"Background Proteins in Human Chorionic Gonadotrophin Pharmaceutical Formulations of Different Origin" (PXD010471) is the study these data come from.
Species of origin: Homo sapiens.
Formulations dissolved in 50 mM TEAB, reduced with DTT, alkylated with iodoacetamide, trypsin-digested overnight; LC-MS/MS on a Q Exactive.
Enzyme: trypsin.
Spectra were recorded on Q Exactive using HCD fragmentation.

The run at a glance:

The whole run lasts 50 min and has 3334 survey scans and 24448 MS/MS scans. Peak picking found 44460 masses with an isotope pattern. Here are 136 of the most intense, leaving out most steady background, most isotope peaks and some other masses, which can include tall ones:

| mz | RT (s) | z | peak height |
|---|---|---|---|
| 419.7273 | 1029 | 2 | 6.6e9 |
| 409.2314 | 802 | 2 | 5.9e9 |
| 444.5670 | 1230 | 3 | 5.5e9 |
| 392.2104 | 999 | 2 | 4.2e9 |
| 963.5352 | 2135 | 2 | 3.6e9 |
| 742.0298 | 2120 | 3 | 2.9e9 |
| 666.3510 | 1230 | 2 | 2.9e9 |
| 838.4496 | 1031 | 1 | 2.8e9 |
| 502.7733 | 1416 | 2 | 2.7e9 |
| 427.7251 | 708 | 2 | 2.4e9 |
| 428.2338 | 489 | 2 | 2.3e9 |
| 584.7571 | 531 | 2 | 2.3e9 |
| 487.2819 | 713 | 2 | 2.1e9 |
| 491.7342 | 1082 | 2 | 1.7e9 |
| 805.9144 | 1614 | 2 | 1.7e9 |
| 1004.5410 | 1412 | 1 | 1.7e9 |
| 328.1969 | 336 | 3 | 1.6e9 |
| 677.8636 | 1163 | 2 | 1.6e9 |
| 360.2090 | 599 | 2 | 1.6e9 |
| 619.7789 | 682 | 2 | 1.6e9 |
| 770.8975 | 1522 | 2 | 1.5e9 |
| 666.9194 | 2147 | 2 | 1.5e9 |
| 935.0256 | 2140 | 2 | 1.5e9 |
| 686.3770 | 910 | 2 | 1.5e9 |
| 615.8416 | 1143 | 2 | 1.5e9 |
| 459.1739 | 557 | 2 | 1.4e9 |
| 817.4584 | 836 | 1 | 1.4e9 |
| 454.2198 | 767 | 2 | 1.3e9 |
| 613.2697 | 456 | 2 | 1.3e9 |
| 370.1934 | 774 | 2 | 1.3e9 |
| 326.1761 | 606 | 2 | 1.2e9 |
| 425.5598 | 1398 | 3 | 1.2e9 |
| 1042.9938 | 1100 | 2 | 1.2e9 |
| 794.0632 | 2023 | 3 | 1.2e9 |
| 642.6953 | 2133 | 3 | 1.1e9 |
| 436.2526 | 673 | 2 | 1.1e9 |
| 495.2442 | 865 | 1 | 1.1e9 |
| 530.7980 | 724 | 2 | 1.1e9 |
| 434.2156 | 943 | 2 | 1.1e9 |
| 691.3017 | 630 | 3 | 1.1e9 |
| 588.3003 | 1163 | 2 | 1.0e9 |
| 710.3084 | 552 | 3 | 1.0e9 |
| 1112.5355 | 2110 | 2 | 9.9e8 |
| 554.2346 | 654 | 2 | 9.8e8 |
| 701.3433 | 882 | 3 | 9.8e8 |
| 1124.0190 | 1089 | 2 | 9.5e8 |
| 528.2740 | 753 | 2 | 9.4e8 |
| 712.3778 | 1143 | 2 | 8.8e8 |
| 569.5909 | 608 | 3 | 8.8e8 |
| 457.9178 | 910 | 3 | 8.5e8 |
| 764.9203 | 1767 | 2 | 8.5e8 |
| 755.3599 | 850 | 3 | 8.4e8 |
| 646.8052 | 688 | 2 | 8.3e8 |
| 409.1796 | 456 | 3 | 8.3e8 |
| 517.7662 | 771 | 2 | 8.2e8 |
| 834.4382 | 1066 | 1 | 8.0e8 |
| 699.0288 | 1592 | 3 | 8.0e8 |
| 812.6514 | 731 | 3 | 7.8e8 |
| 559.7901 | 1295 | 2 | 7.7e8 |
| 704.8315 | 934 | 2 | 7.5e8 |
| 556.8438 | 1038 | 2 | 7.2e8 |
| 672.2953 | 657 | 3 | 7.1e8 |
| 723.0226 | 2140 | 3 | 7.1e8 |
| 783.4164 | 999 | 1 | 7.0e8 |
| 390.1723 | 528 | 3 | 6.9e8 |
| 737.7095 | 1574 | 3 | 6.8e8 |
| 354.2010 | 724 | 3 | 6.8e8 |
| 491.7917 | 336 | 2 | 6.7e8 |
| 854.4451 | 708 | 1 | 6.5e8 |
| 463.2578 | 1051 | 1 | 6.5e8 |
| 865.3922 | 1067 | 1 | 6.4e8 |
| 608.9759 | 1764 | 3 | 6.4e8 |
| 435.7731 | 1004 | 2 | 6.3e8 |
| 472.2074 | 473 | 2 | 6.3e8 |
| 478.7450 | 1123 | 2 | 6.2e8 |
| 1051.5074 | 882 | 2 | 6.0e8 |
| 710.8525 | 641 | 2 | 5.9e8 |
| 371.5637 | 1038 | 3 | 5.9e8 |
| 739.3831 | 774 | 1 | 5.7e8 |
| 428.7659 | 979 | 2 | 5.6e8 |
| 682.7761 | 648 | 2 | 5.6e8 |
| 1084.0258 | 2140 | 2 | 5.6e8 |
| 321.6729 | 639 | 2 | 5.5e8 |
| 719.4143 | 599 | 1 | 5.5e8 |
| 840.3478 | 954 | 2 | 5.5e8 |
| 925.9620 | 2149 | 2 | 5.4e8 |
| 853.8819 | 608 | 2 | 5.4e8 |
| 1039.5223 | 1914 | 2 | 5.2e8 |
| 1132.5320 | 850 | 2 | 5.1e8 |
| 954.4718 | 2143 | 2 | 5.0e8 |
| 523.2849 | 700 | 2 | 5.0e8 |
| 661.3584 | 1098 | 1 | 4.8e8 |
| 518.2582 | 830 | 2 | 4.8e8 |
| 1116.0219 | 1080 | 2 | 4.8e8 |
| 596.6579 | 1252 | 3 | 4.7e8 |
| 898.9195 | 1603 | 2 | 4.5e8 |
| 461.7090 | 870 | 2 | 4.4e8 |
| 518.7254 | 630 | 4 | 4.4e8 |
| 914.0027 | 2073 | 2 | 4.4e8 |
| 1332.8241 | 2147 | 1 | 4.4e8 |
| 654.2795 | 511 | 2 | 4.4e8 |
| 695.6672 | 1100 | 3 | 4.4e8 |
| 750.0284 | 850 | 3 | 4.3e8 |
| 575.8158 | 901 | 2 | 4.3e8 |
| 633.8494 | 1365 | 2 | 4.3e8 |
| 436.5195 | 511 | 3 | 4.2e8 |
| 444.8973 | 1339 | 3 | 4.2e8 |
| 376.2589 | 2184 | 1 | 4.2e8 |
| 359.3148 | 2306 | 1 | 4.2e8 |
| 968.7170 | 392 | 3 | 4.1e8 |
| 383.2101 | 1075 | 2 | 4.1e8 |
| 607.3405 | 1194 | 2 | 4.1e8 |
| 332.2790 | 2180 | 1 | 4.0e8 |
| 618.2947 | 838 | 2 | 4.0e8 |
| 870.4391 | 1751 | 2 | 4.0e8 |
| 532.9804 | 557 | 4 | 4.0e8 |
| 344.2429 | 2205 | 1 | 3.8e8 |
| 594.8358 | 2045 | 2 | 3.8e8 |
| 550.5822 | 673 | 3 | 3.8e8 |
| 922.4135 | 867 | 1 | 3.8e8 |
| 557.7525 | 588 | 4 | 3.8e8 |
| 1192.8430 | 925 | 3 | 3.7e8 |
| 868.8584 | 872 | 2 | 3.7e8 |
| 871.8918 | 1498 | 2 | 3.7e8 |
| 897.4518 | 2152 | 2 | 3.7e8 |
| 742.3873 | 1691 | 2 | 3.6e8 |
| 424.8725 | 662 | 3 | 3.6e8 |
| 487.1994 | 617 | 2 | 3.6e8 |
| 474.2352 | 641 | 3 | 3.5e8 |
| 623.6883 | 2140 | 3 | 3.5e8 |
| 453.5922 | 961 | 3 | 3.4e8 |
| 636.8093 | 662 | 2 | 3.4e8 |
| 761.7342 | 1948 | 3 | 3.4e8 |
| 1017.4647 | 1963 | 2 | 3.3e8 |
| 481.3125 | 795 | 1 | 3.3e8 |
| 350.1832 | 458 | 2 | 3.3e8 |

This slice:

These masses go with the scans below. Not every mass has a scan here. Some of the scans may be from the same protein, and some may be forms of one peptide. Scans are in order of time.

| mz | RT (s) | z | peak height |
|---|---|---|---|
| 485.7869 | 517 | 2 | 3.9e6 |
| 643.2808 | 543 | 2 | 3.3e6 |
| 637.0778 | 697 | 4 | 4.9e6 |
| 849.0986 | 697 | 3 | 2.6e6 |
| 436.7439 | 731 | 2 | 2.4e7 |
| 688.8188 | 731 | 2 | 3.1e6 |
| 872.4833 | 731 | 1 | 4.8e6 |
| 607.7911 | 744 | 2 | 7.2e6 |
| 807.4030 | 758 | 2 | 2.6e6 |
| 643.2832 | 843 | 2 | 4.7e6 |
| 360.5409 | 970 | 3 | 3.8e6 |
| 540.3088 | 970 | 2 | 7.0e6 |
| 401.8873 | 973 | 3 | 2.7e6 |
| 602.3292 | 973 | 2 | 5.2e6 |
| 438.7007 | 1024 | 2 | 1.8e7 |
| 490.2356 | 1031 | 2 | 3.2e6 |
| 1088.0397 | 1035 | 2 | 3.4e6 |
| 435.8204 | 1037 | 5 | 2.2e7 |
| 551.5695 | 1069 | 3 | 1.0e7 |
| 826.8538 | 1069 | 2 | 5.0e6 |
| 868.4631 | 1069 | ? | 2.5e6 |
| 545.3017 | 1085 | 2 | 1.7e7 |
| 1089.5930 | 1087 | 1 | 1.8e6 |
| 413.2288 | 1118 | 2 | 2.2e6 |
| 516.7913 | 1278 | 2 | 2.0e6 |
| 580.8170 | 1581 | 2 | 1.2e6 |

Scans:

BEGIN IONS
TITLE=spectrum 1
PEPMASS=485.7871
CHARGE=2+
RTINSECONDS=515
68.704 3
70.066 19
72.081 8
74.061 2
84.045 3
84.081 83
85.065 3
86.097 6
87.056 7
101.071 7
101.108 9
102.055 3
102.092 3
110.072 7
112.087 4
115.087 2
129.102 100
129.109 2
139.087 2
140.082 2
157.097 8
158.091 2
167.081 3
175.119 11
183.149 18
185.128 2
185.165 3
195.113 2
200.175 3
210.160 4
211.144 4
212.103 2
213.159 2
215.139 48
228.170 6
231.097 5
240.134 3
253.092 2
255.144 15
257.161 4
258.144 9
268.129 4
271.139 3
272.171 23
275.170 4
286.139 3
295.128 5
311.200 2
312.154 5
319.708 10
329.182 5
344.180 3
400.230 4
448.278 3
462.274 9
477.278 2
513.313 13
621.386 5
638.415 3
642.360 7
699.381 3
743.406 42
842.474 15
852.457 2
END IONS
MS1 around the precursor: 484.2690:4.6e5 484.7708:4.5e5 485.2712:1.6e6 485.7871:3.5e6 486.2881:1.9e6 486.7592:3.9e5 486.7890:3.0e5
Peaks accounted for:
- y1, 175.119
- y2, 272.171
- y3, 400.230
- y4, 513.313
- y4(2+), 257.161
- y5, 642.360
- y6, 743.406
- y7, 842.474
- b2, 228.170
- y1-NH3, 158.091
- y2-NH3, 255.144
- b2-H2O, 210.160
- b2-NH3, 211.144
- a1, 101.108
- a2, 200.175
- prec-NH3(2+), 477.278
- int(TEL), 344.180
- P immonium, 70.066
- V immonium, 72.081
- T immonium, 74.061
- E-H2O immonium, 84.045
- K-NH3 immonium, 84.081
- L/I immonium, 86.097
- Q immonium, 101.071
- E immonium, 102.055
- R-NH3 immonium, 112.087
Top candidate: KVTELQPR - very strong, 99%

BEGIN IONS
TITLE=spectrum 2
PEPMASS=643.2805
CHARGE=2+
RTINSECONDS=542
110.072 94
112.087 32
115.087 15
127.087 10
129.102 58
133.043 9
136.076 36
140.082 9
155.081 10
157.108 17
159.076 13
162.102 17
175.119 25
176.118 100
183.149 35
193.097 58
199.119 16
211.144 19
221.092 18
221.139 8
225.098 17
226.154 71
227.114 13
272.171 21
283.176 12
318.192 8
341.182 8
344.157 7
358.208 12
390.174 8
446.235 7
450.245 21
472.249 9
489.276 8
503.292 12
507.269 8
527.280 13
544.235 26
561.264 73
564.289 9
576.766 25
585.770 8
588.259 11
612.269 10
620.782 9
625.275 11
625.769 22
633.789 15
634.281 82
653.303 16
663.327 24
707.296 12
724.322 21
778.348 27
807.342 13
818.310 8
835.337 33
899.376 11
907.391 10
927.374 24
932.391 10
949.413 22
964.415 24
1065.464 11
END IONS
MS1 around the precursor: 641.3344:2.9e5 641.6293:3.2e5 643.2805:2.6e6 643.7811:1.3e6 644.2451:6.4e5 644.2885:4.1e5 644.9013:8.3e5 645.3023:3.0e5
Peaks accounted for:
- y1, 175.119
- y4, 503.292
- y5, 663.327
- y6, 778.348
- y7, 907.391
- y8, 964.415
- y9, 1065.464
- b2, 221.092
- y1-H2O, 157.108
- a2, 193.097
- R-NH3 immonium, 112.087
- C(cam) immonium, 133.043
- Y immonium, 136.076
Top candidate: GYTGEDC(cam)SQLR - strong, 95%

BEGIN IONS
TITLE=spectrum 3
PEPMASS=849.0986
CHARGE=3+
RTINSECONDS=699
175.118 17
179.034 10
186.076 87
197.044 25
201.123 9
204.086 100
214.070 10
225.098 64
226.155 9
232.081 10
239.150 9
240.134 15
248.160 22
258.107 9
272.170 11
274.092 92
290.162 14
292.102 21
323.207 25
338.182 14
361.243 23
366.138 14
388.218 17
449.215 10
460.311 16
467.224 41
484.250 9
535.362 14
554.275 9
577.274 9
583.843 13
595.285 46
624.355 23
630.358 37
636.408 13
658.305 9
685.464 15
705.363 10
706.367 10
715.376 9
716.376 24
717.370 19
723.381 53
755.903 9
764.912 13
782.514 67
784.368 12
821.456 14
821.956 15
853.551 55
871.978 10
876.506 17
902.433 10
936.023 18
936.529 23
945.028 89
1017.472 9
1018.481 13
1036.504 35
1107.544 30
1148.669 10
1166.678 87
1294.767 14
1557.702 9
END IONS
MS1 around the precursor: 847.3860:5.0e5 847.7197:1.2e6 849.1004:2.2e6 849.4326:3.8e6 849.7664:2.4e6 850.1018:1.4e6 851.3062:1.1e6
Peaks accounted for:
- y2, 248.160
- y3, 361.243
- y4, 460.311
- y6, 685.464
- y7, 782.514
- y8, 853.551
- y11, 1166.678
- y11(2+), 583.843
- y12, 1294.767
- y16(2+), 876.506
- b2, 225.098
- b3, 338.182
- b4, 467.224
- b5, 595.285
- b6, 723.381
- b9, 1036.504
- b10, 1107.544
- b10(2+), 554.275
- b13(2+), 715.376
- b14(2+), 764.912
- b15(2+), 821.456
- b16(2+), 871.978
- y11-H2O, 1148.669
- b4-H2O, 449.215
- b5-H2O, 577.274
- b6-H2O, 705.363
- b13-H2O(2+), 706.367
- b14-H2O(2+), 755.903
- HexNAc-H2O, 186.076
- HexNAc, 204.086
- NeuAc-H2O, 274.092
- NeuAc, 292.102
- HexHexNAc, 366.138
- Y0(3+), 630.358
- Y0(2+), 945.028
- int(SL), 201.123
- int(KP), 226.155
- int(EQ), 258.107
- int(PPK), 323.207
- int(PPKVL), 535.362
- int(PPKVLT), 636.408
- b15(2+) isotope, 821.956
Top candidate: HSLEQKPTDAPPKVLTK and O-linked sugar of composition HexNAc1Hex1NeuAc1 (+656.228 Da), position not fixed by the fragments - strong, 90%

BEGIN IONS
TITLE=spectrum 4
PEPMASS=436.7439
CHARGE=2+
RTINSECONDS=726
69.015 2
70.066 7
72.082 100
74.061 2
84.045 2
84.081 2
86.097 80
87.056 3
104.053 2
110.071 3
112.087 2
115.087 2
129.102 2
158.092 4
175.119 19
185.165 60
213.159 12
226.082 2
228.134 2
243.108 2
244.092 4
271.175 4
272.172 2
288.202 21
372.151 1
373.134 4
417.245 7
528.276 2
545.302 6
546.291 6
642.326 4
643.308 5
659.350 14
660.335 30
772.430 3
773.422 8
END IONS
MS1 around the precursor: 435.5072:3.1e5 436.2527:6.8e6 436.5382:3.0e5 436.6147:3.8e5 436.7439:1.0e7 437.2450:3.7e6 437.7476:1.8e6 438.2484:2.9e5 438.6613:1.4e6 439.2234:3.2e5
Peaks accounted for:
- y1, 175.119
- y2, 288.202
- y4, 545.302
- y5, 660.335
- y6, 773.422
- b2, 213.159
- y1-NH3, 158.092
- y2-NH3, 271.175
- y4-NH3, 528.276
- y5-H2O, 642.326
- y5-NH3, 643.308
- a2, 185.165
- int(DEQ), 373.134
- V immonium, 72.082
- E-H2O immonium, 84.045
- L/I immonium, 86.097
- R-NH3 immonium, 112.087
Top candidate: VLDEQIR - strong, 95%; alternatively VLDQEIR - very weak, 5%
The peaks leave doubt about the order of one residue pair.

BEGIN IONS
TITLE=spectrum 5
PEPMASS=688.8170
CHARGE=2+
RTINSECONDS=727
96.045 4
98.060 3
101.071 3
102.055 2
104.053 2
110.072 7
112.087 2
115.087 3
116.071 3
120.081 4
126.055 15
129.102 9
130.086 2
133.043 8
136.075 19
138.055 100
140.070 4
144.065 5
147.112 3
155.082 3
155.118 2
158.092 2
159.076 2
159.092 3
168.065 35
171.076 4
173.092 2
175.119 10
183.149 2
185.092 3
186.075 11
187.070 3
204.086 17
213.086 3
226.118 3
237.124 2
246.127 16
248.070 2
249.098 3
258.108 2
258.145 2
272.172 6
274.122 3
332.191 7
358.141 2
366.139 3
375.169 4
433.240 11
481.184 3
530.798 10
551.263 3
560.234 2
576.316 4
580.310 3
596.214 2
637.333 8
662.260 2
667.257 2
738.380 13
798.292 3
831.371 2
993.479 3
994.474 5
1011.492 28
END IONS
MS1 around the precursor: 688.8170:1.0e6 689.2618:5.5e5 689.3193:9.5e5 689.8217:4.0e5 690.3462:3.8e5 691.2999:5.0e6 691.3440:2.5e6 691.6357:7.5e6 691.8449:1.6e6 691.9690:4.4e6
Peaks accounted for:
- y1, 147.112
- y3, 332.191
- y4, 433.240
- y5, 580.310
- y6, 637.333
- y7, 738.380
- b2, 274.122
- b3, 375.169
- y1-H2O, 129.102
- y1-NH3, 130.086
- y2-NH3, 258.145
- a1, 133.043
- a2, 246.127
- HexNAc fragment, 138.055
- HexNAc fragment, 144.065
- HexNAc-2H2O, 168.065
- HexNAc-H2O, 186.075
- HexNAc, 204.086
- HexHexNAc, 366.139
- Y0, 1011.492
- int(TG), 159.076
- Q immonium, 101.071
- F immonium, 120.081
Top candidate: C(cam)LTGFTGQK with O-linked sugar of composition HexNAc1Hex1 (+365.132 Da); the site is not settled - strong, 90%

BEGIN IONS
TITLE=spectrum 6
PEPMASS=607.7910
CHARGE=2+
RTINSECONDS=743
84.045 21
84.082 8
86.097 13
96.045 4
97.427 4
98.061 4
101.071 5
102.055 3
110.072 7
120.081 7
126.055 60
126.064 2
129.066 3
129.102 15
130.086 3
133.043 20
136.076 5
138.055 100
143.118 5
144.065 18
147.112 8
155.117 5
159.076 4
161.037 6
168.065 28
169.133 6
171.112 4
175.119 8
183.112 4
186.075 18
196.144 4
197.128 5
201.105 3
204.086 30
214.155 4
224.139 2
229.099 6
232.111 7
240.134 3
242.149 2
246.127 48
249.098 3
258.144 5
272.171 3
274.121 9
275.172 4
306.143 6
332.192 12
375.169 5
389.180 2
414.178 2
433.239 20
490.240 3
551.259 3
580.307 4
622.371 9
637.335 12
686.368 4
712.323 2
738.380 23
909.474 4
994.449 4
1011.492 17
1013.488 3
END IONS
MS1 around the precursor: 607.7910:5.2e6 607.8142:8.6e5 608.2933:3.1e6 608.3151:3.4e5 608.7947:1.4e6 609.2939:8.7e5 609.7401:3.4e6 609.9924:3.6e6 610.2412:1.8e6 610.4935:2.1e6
Peaks accounted for:
- y1, 147.112
- y2, 275.172
- y3, 332.192
- y4, 433.239
- y5, 580.307
- y6, 637.335
- y7, 738.380
- b2, 274.121
- b3, 375.169
- y1-H2O, 129.102
- y1-NH3, 130.086
- y2-NH3, 258.144
- b4-H2O, 414.178
- a1, 133.043
- a2, 246.127
- HexNAc fragment, 138.055
- HexNAc fragment, 144.065
- HexNAc-2H2O, 168.065
- HexNAc-H2O, 186.075
- HexNAc, 204.086
- Y0, 1011.492
- int(TG), 159.076
- int(TGF), 306.143
- Q-NH3 immonium, 84.045
- K-NH3 immonium, 84.082
- L/I immonium, 86.097
- Q immonium, 101.071
- F immonium, 120.081
Top candidate: C(cam)LTGFTGQK and O-linked sugar of composition HexNAc1 (+203.079 Da), position not fixed by the fragments - strong, 90%

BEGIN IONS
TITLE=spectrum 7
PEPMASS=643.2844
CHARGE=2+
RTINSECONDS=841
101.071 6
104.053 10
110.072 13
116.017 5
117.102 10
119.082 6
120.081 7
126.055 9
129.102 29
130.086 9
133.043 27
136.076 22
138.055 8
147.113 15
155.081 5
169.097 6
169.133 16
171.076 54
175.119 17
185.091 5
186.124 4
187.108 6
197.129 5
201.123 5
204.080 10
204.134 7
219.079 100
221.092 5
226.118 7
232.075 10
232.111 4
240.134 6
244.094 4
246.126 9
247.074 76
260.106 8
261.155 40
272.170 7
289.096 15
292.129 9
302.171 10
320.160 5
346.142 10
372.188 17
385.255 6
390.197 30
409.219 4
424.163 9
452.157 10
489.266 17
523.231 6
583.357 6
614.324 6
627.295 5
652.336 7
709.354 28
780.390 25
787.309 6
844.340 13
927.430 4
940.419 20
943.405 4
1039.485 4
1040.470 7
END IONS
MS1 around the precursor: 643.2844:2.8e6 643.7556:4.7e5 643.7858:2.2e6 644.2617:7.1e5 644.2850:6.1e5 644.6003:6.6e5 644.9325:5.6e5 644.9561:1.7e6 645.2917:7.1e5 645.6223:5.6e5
Peaks accounted for:
- y1, 147.113
- y2, 204.134
- y3, 261.155
- y4, 390.197
- y5, 489.266
- y7, 709.354
- y8, 780.390
- y9, 940.419
- y10, 1039.485
- b2, 247.074
- b3, 346.142
- y1-H2O, 129.102
- y1-NH3, 130.086
- y2-H2O, 186.124
- y2-NH3, 187.108
- y4-H2O, 372.188
- a2, 219.079
- int(C(cam)A-CO), 204.080
- int(GY), 221.092
- int(C(cam)A), 232.075
- int(VC(cam)-CO), 232.111
- int(EGG), 244.094
- int(VC(cam)), 260.106
- int(C(cam)AG), 289.096
- int(AGY), 292.129
- int(GYV), 320.160
- int(C(cam)AGY), 452.157
- M immonium, 104.053
- C(cam) immonium, 133.043
- Y immonium, 136.076
Top candidate: DMVC(cam)AGYVEGGK - very strong, 99%

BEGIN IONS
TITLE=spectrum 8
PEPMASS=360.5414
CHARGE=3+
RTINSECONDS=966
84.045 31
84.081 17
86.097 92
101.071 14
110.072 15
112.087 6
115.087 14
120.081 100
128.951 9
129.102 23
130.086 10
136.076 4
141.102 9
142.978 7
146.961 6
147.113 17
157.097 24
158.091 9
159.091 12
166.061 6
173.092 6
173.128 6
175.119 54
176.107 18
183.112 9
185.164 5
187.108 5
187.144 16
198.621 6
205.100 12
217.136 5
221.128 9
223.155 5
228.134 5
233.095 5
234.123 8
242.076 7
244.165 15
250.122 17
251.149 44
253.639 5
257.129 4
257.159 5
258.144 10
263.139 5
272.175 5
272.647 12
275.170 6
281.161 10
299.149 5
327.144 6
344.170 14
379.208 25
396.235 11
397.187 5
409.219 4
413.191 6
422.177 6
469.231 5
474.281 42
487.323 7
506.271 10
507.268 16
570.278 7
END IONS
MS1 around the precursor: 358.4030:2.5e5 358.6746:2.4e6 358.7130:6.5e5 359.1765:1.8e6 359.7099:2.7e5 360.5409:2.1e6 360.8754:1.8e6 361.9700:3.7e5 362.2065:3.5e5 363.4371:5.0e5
Peaks accounted for:
- y1, 175.119
- y3, 474.281
- b2, 251.149
- b3, 379.208
- b4, 507.268
- y1-NH3, 158.091
- y2-NH3, 344.170
- a2, 223.155
- Q-NH3 immonium, 84.045
- L/I immonium, 86.097
- Q immonium, 101.071
- H immonium, 110.072
- R-NH3 immonium, 112.087
- W immonium, 159.091
Top candidate: LHQQVLWR - strong, 95%

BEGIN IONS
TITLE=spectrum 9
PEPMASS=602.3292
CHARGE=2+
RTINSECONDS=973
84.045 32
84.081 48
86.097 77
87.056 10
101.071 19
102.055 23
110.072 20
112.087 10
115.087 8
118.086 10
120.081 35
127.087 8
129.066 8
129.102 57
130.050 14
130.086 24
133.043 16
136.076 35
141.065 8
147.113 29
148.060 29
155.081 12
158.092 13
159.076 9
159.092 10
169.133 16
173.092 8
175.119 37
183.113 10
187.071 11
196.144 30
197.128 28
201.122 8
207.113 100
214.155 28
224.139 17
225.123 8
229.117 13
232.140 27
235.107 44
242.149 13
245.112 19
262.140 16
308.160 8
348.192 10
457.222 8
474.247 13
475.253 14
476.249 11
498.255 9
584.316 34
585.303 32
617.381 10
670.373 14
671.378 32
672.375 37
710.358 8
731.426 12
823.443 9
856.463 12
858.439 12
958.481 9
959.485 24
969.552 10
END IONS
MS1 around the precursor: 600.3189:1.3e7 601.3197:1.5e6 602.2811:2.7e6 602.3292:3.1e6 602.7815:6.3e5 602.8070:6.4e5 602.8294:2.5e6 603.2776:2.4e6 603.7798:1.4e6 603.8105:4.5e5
Peaks accounted for:
- y1, 147.113
- y2, 262.140
- y7, 856.463
- y8, 969.552
- b2, 235.107
- b3, 348.192
- b5, 617.381
- b6, 731.426
- y1-H2O, 129.102
- y1-NH3, 130.086
- y2-NH3, 245.112
- a2, 207.113
- K-NH3 immonium, 84.081
- L/I immonium, 86.097
- N immonium, 87.056
- R-NH3 immonium, 112.087
- F immonium, 120.081
Top candidate: SFLLRNPNDK - very strong, 99%

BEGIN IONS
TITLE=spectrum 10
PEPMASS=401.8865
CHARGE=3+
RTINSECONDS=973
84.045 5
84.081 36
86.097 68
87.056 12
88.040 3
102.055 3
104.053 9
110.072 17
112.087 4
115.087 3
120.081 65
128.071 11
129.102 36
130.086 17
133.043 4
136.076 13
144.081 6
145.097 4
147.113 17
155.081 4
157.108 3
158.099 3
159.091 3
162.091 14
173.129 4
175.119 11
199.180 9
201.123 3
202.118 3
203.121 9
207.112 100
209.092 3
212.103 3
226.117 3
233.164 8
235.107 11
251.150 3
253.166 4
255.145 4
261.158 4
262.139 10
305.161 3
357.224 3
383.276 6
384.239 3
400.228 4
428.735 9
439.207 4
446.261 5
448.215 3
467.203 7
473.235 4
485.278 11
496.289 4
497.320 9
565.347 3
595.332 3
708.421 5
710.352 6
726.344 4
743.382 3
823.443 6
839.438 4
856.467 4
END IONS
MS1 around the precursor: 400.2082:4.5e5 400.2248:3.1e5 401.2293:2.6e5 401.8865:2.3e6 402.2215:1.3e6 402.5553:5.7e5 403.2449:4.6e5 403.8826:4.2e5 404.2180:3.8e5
Same neutral mass as scan 9, in a different charge state and at about the same time. Recurring here: that scan's b2, y1, y2 and y7.
Peaks accounted for:
- y1, 147.113
- y2, 262.139
- y4, 473.235
- y6, 743.382
- y7, 856.467
- y7(2+), 428.735
- y8(2+), 485.278
- b2, 235.107
- y1-H2O, 129.102
- y1-NH3, 130.086
- y7-NH3, 839.438
- a2, 207.112
- int(NP), 212.103
- int(FL-CO), 233.164
- int(FL), 261.158
- int(LLR), 383.276
- int(LLRN), 497.320
- K-NH3 immonium, 84.081
- L/I immonium, 86.097
- N immonium, 87.056
- D immonium, 88.040
- R-NH3 immonium, 112.087
- F immonium, 120.081
Top candidate: SFLLRNPNDK - very strong, 99%

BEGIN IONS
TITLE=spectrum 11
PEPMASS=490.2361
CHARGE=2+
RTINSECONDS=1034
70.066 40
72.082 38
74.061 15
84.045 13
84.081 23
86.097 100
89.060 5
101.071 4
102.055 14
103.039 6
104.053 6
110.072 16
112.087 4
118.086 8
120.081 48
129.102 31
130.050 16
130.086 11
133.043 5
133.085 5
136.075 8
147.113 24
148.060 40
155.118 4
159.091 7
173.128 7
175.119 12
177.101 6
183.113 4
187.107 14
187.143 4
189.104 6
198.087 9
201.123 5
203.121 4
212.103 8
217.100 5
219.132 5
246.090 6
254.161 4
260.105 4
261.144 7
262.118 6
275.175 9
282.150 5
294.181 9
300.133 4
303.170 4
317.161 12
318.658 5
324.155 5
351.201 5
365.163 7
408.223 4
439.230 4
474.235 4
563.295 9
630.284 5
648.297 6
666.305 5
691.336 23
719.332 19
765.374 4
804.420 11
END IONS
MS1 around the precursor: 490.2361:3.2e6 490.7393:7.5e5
Peaks accounted for:
- y1, 148.060
- y2, 261.144
- b2, 254.161
- b5, 648.297
- b6, 719.332
- y1-H2O, 130.050
- b5-H2O, 630.284
- a6, 691.336
- P immonium, 70.066
- E-H2O immonium, 84.045
- L/I immonium, 86.097
- E immonium, 102.055
- R-NH3 immonium, 112.087
- F immonium, 120.081
- C(cam) immonium, 133.043
Top candidate: RPC(cam)FSALE - strong, 95%

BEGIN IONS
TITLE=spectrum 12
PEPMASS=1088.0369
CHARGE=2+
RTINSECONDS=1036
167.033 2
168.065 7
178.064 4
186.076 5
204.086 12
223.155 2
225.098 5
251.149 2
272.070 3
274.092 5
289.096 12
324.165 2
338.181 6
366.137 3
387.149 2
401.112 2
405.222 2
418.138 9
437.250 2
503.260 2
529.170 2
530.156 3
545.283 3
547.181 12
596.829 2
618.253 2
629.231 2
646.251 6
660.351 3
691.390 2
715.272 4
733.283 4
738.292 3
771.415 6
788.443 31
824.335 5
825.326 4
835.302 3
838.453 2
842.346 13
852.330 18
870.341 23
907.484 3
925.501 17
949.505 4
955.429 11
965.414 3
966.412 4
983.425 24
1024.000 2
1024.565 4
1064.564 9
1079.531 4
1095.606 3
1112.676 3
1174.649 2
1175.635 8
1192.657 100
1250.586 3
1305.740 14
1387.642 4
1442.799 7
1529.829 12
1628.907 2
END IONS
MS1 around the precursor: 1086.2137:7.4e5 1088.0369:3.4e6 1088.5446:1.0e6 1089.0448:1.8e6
Peaks accounted for:
- y6, 691.390
- y7, 788.443
- y8, 925.501
- y9, 1024.565
- y10, 1095.606
- y11, 1192.657
- y11(2+), 596.829
- y12, 1305.740
- y13, 1442.799
- y14, 1529.829
- y15, 1628.907
- b2, 289.096
- b3, 418.138
- b4, 547.181
- b5, 646.251
- b6, 733.283
- b7, 870.341
- b8, 983.425
- b11, 1250.586
- b12, 1387.642
- y7-NH3, 771.415
- y8-H2O, 907.484
- y11-H2O, 1174.649
- y11-NH3, 1175.635
- b2-NH3, 272.070
- b3-NH3, 401.112
- b4-H2O, 529.170
- b4-NH3, 530.156
- b6-H2O, 715.272
- b7-H2O, 852.330
- b8-H2O, 965.414
- a5, 618.253
- a7, 842.346
- a8, 955.429
- prec-NH3(2+), 1079.531
- int(HI-CO), 223.155
- int(SH), 225.098
- int(HI), 251.149
- int(VSH), 324.165
- int(SHI), 338.181
- int(QEE), 387.149
- int(PAVH), 405.222
- int(VSHI), 437.250
- int(PGSFR), 545.283
Top candidate: C(cam)QEEVSHIPAVHPGSFRPK - very strong, 99%

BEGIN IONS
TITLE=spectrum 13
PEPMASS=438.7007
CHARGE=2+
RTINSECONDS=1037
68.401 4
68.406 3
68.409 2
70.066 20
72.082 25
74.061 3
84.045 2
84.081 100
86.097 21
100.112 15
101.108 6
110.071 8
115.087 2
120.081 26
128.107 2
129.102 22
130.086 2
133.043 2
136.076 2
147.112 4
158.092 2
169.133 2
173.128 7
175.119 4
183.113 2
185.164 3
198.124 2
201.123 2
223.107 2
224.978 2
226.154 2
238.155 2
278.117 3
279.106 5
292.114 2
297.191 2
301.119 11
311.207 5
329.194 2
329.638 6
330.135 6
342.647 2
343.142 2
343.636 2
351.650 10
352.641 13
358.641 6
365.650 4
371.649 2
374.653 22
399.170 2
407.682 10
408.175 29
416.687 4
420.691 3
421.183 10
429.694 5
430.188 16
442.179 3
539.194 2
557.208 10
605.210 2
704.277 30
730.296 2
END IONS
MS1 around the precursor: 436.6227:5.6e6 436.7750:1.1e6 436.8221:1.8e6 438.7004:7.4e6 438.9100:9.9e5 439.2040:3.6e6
Peaks accounted for: no ion series assigned
Top candidate: unknown

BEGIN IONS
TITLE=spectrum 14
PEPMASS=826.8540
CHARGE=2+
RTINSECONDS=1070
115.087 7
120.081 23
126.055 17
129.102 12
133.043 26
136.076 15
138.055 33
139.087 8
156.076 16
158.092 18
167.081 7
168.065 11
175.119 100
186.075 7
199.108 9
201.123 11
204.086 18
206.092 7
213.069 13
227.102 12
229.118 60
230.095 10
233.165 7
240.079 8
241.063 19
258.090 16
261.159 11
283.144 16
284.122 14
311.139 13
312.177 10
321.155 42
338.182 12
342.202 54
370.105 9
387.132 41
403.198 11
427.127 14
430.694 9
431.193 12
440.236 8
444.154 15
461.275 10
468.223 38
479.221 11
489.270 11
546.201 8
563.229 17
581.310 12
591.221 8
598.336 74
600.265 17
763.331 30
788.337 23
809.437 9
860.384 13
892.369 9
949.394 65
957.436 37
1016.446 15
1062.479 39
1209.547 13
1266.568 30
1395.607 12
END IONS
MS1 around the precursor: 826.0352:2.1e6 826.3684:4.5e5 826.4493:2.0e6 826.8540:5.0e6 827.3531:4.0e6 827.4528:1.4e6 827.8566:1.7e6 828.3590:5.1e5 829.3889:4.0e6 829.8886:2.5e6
Peaks accounted for:
- y1, 175.119
- y2, 312.177
- y3, 440.236
- y4, 600.265
- y5, 763.331
- y6, 892.369
- y7, 949.394
- y8, 1062.479
- y9, 1209.547
- y10, 1266.568
- y11, 1395.607
- b2, 258.090
- b3, 387.132
- b4, 444.154
- b5, 591.221
- y1-NH3, 158.092
- b2-H2O, 240.079
- a1, 133.043
- a2, 230.095
- a5, 563.229
- int(PEG), 284.122
- int(PEGF), 431.193
- F immonium, 120.081
- Y immonium, 136.076
Top candidate: C(cam)PEGFLGEYC(cam)QHR - very strong, 99%

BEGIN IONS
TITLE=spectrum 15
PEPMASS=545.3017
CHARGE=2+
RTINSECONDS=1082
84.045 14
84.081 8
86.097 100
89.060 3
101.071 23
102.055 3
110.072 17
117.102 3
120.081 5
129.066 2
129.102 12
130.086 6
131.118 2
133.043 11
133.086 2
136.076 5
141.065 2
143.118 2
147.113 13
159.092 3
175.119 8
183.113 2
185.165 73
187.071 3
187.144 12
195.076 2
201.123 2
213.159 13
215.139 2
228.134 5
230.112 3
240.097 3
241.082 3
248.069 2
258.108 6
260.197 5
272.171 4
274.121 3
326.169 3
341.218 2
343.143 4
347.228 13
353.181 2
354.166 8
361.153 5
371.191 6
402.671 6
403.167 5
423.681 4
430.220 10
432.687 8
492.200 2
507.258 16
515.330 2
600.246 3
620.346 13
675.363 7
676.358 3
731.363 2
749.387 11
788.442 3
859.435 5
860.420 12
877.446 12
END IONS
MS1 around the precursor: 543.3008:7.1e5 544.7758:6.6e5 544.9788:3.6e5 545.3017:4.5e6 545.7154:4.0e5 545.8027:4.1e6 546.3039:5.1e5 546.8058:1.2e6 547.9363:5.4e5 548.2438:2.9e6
Peaks accounted for:
- y1, 147.113
- y2, 260.197
- y3, 347.228
- y4, 507.258
- y5, 620.346
- y6, 749.387
- y7, 877.446
- b2, 213.159
- b3, 341.218
- y1-H2O, 129.102
- y1-NH3, 130.086
- y7-H2O, 859.435
- y7-NH3, 860.420
- y7-H2O(2+), 430.220
- a2, 185.165
- int(SL-H2O), 183.113
- int(SL), 201.123
- int(VQ), 228.134
- int(QE-CO), 230.112
- int(QE-H2O), 240.097
- int(C(cam)S), 248.069
- int(QE), 258.108
- int(LC(cam)), 274.121
- int(LC(cam)S-H2O), 343.143
- int(QEL-H2O), 353.181
- int(LC(cam)S), 361.153
- int(QEL), 371.191
- int(ELC(cam)), 403.167
- E-H2O immonium, 84.045
- K-NH3 immonium, 84.081
- L/I immonium, 86.097
- Q immonium, 101.071
- E immonium, 102.055
- C(cam) immonium, 133.043
Top candidate: LVQELC(cam)SLK - very strong, 99%

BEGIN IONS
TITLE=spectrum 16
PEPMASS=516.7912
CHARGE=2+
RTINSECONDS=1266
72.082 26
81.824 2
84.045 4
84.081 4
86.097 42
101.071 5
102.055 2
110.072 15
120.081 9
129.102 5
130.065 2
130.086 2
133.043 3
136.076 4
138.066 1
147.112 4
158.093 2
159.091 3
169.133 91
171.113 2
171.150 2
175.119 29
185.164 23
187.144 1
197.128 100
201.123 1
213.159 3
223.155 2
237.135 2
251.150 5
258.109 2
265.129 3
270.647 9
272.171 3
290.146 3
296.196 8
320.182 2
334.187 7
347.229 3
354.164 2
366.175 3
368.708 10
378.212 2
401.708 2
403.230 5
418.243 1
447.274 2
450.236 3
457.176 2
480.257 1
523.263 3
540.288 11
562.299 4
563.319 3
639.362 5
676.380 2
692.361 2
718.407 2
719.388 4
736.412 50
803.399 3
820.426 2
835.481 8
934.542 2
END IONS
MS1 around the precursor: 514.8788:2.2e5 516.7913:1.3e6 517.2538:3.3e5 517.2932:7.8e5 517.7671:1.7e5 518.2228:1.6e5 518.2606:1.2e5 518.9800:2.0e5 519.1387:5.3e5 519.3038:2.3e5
Relative to scan 15, this peptide measures about 57.02 Da lighter. Shared peaks include that scan's b2, y1 and y3. Moved by the same mass: scan 15's y4 to 450.236, y5 to 563.319, y6 to 692.361, y7 to 820.426.
Peaks accounted for:
- y1, 147.112
- y3, 347.229
- y4, 450.236
- y5, 563.319
- y6, 692.361
- y7, 820.426
- b2, 213.159
- y1-H2O, 129.102
- y1-NH3, 130.086
- y7-NH3, 803.399
- y7-H2O(2+), 401.708
- a2, 185.164
- V immonium, 72.082
- E-H2O immonium, 84.045
- K-NH3 immonium, 84.081
- L/I immonium, 86.097
- Q immonium, 101.071
- E immonium, 102.055
Top candidate: LVQELCSLK - strong, 90%

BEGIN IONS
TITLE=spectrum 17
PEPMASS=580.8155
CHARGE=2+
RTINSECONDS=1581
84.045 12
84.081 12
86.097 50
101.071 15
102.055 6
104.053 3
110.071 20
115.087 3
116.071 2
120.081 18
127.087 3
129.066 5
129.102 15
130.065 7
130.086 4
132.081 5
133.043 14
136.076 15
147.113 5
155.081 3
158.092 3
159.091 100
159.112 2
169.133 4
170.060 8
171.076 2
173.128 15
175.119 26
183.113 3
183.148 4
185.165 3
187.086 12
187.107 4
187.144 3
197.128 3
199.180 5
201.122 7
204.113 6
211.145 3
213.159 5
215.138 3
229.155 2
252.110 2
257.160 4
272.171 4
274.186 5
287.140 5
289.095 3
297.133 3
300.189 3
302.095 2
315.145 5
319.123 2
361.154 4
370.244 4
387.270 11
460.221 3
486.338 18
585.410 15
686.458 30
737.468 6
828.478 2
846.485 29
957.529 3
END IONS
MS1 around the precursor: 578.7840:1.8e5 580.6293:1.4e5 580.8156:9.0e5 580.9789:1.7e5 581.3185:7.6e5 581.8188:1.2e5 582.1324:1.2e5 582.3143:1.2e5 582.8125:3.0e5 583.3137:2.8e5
Peaks accounted for:
- y1, 175.119
- y2, 274.186
- y3, 387.270
- y4, 486.338
- y5, 585.410
- y6, 686.458
- y7, 846.485
- b2, 129.066
- b3, 315.145
- y1-NH3, 158.092
- y2-NH3, 257.160
- y3-NH3, 370.244
- y7-H2O, 828.478
- b3-H2O, 297.133
- a2, 101.071
- int(TV-CO), 173.128
- int(TV-H2O), 183.113
- int(VL-CO), 185.165
- int(TV), 201.122
- int(VL), 213.159
- int(TVV), 300.189
- int(C(cam)TV), 361.154
- int(C(cam)TVV), 460.221
- L/I immonium, 86.097
- C(cam) immonium, 133.043
- W immonium, 159.091
Top candidate: GAWC(cam)TVVLVR - very strong, 99%

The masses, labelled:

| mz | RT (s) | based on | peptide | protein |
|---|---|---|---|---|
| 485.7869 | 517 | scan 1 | KVTELQPR | PRSS8 |
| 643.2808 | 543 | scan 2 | GYTGEDC(cam)SQLR | TNC |
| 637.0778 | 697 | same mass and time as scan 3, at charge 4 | HSLEQKPTDAPPKVLTK and O-linked sugar of composition HexNAc1Hex1NeuAc1 (+656.228 Da), position not fixed by the fragments | CD74 |
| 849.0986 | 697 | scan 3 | HSLEQKPTDAPPKVLTK and O-linked sugar of composition HexNAc1Hex1NeuAc1 (+656.228 Da), position not fixed by the fragments | CD74 |
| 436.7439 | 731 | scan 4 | VLDEQIR | ACVRL1 |
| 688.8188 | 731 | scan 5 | C(cam)LTGFTGQK with O-linked sugar of composition HexNAc1Hex1 (+365.132 Da); the site is not settled | NBPF26 (or a close relative) |
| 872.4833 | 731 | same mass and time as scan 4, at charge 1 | VLDEQIR | ACVRL1 |
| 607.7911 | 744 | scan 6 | C(cam)LTGFTGQK plus O-linked sugar of composition HexNAc1 (+203.079 Da), site not determined | NBPF26 (or a close relative) |
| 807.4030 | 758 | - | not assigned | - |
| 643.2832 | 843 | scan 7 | DMVC(cam)AGYVEGGK | PRSS8 |
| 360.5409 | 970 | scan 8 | LHQQVLWR | PRND |
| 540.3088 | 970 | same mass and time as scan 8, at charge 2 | LHQQVLWR | PRND |
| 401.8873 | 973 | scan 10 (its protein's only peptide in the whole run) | SFLLRNPNDK | F2R (rests on one peptide) |
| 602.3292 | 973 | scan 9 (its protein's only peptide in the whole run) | SFLLRNPNDK | F2R (rests on one peptide) |
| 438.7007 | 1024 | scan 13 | not assigned | - |
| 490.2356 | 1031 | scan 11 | RPC(cam)FSALE | ALB |
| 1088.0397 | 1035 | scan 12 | C(cam)QEEVSHIPAVHPGSFRPK | CD74 |
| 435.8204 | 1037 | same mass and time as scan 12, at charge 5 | C(cam)QEEVSHIPAVHPGSFRPK | CD74 |
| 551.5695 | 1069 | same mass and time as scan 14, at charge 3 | C(cam)PEGFLGEYC(cam)QHR | NBPF26 (or a close relative) |
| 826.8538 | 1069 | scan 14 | C(cam)PEGFLGEYC(cam)QHR | NBPF26 (or a close relative) |
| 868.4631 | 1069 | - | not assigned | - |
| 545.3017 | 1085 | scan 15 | LVQELC(cam)SLK | PRND |
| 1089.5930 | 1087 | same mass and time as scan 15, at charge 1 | LVQELC(cam)SLK | PRND |
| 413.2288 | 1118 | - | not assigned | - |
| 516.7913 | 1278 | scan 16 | LVQELCSLK | PRND |
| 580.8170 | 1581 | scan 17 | GAWC(cam)TVVLVR | ACVRL1 |

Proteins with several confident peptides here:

- Scans 1 and 7: 2 peptides of Prostasin (PRSS8, Q16651). These scans cover residues 220-231 and 284-291 of its 343 residues.
- Scans 3 and 12: 2 peptides of HLA class II histocompatibility antigen gamma chain (CD74, P04233). These scans cover residues 196-231 of its 296 residues.
- Scans 4 and 17: 2 peptides of Activin receptor type-1-like (ACVRL1, P37023). These scans cover residues 48-57 and 380-386 of its 503 residues.
- Scans 5, 6 and 14: 2 peptides of NBPF family member NBPF26 (NBPF26, B4DH59). These scans cover residues 53-65 and 170-178 of its 1673 residues. Each could also come from a close relative.
- Scans 8, 15 and 16: 2 peptides of Prion-like protein doppel (PRND, Q9UKY0). These scans cover residues 127-143 of its 176 residues.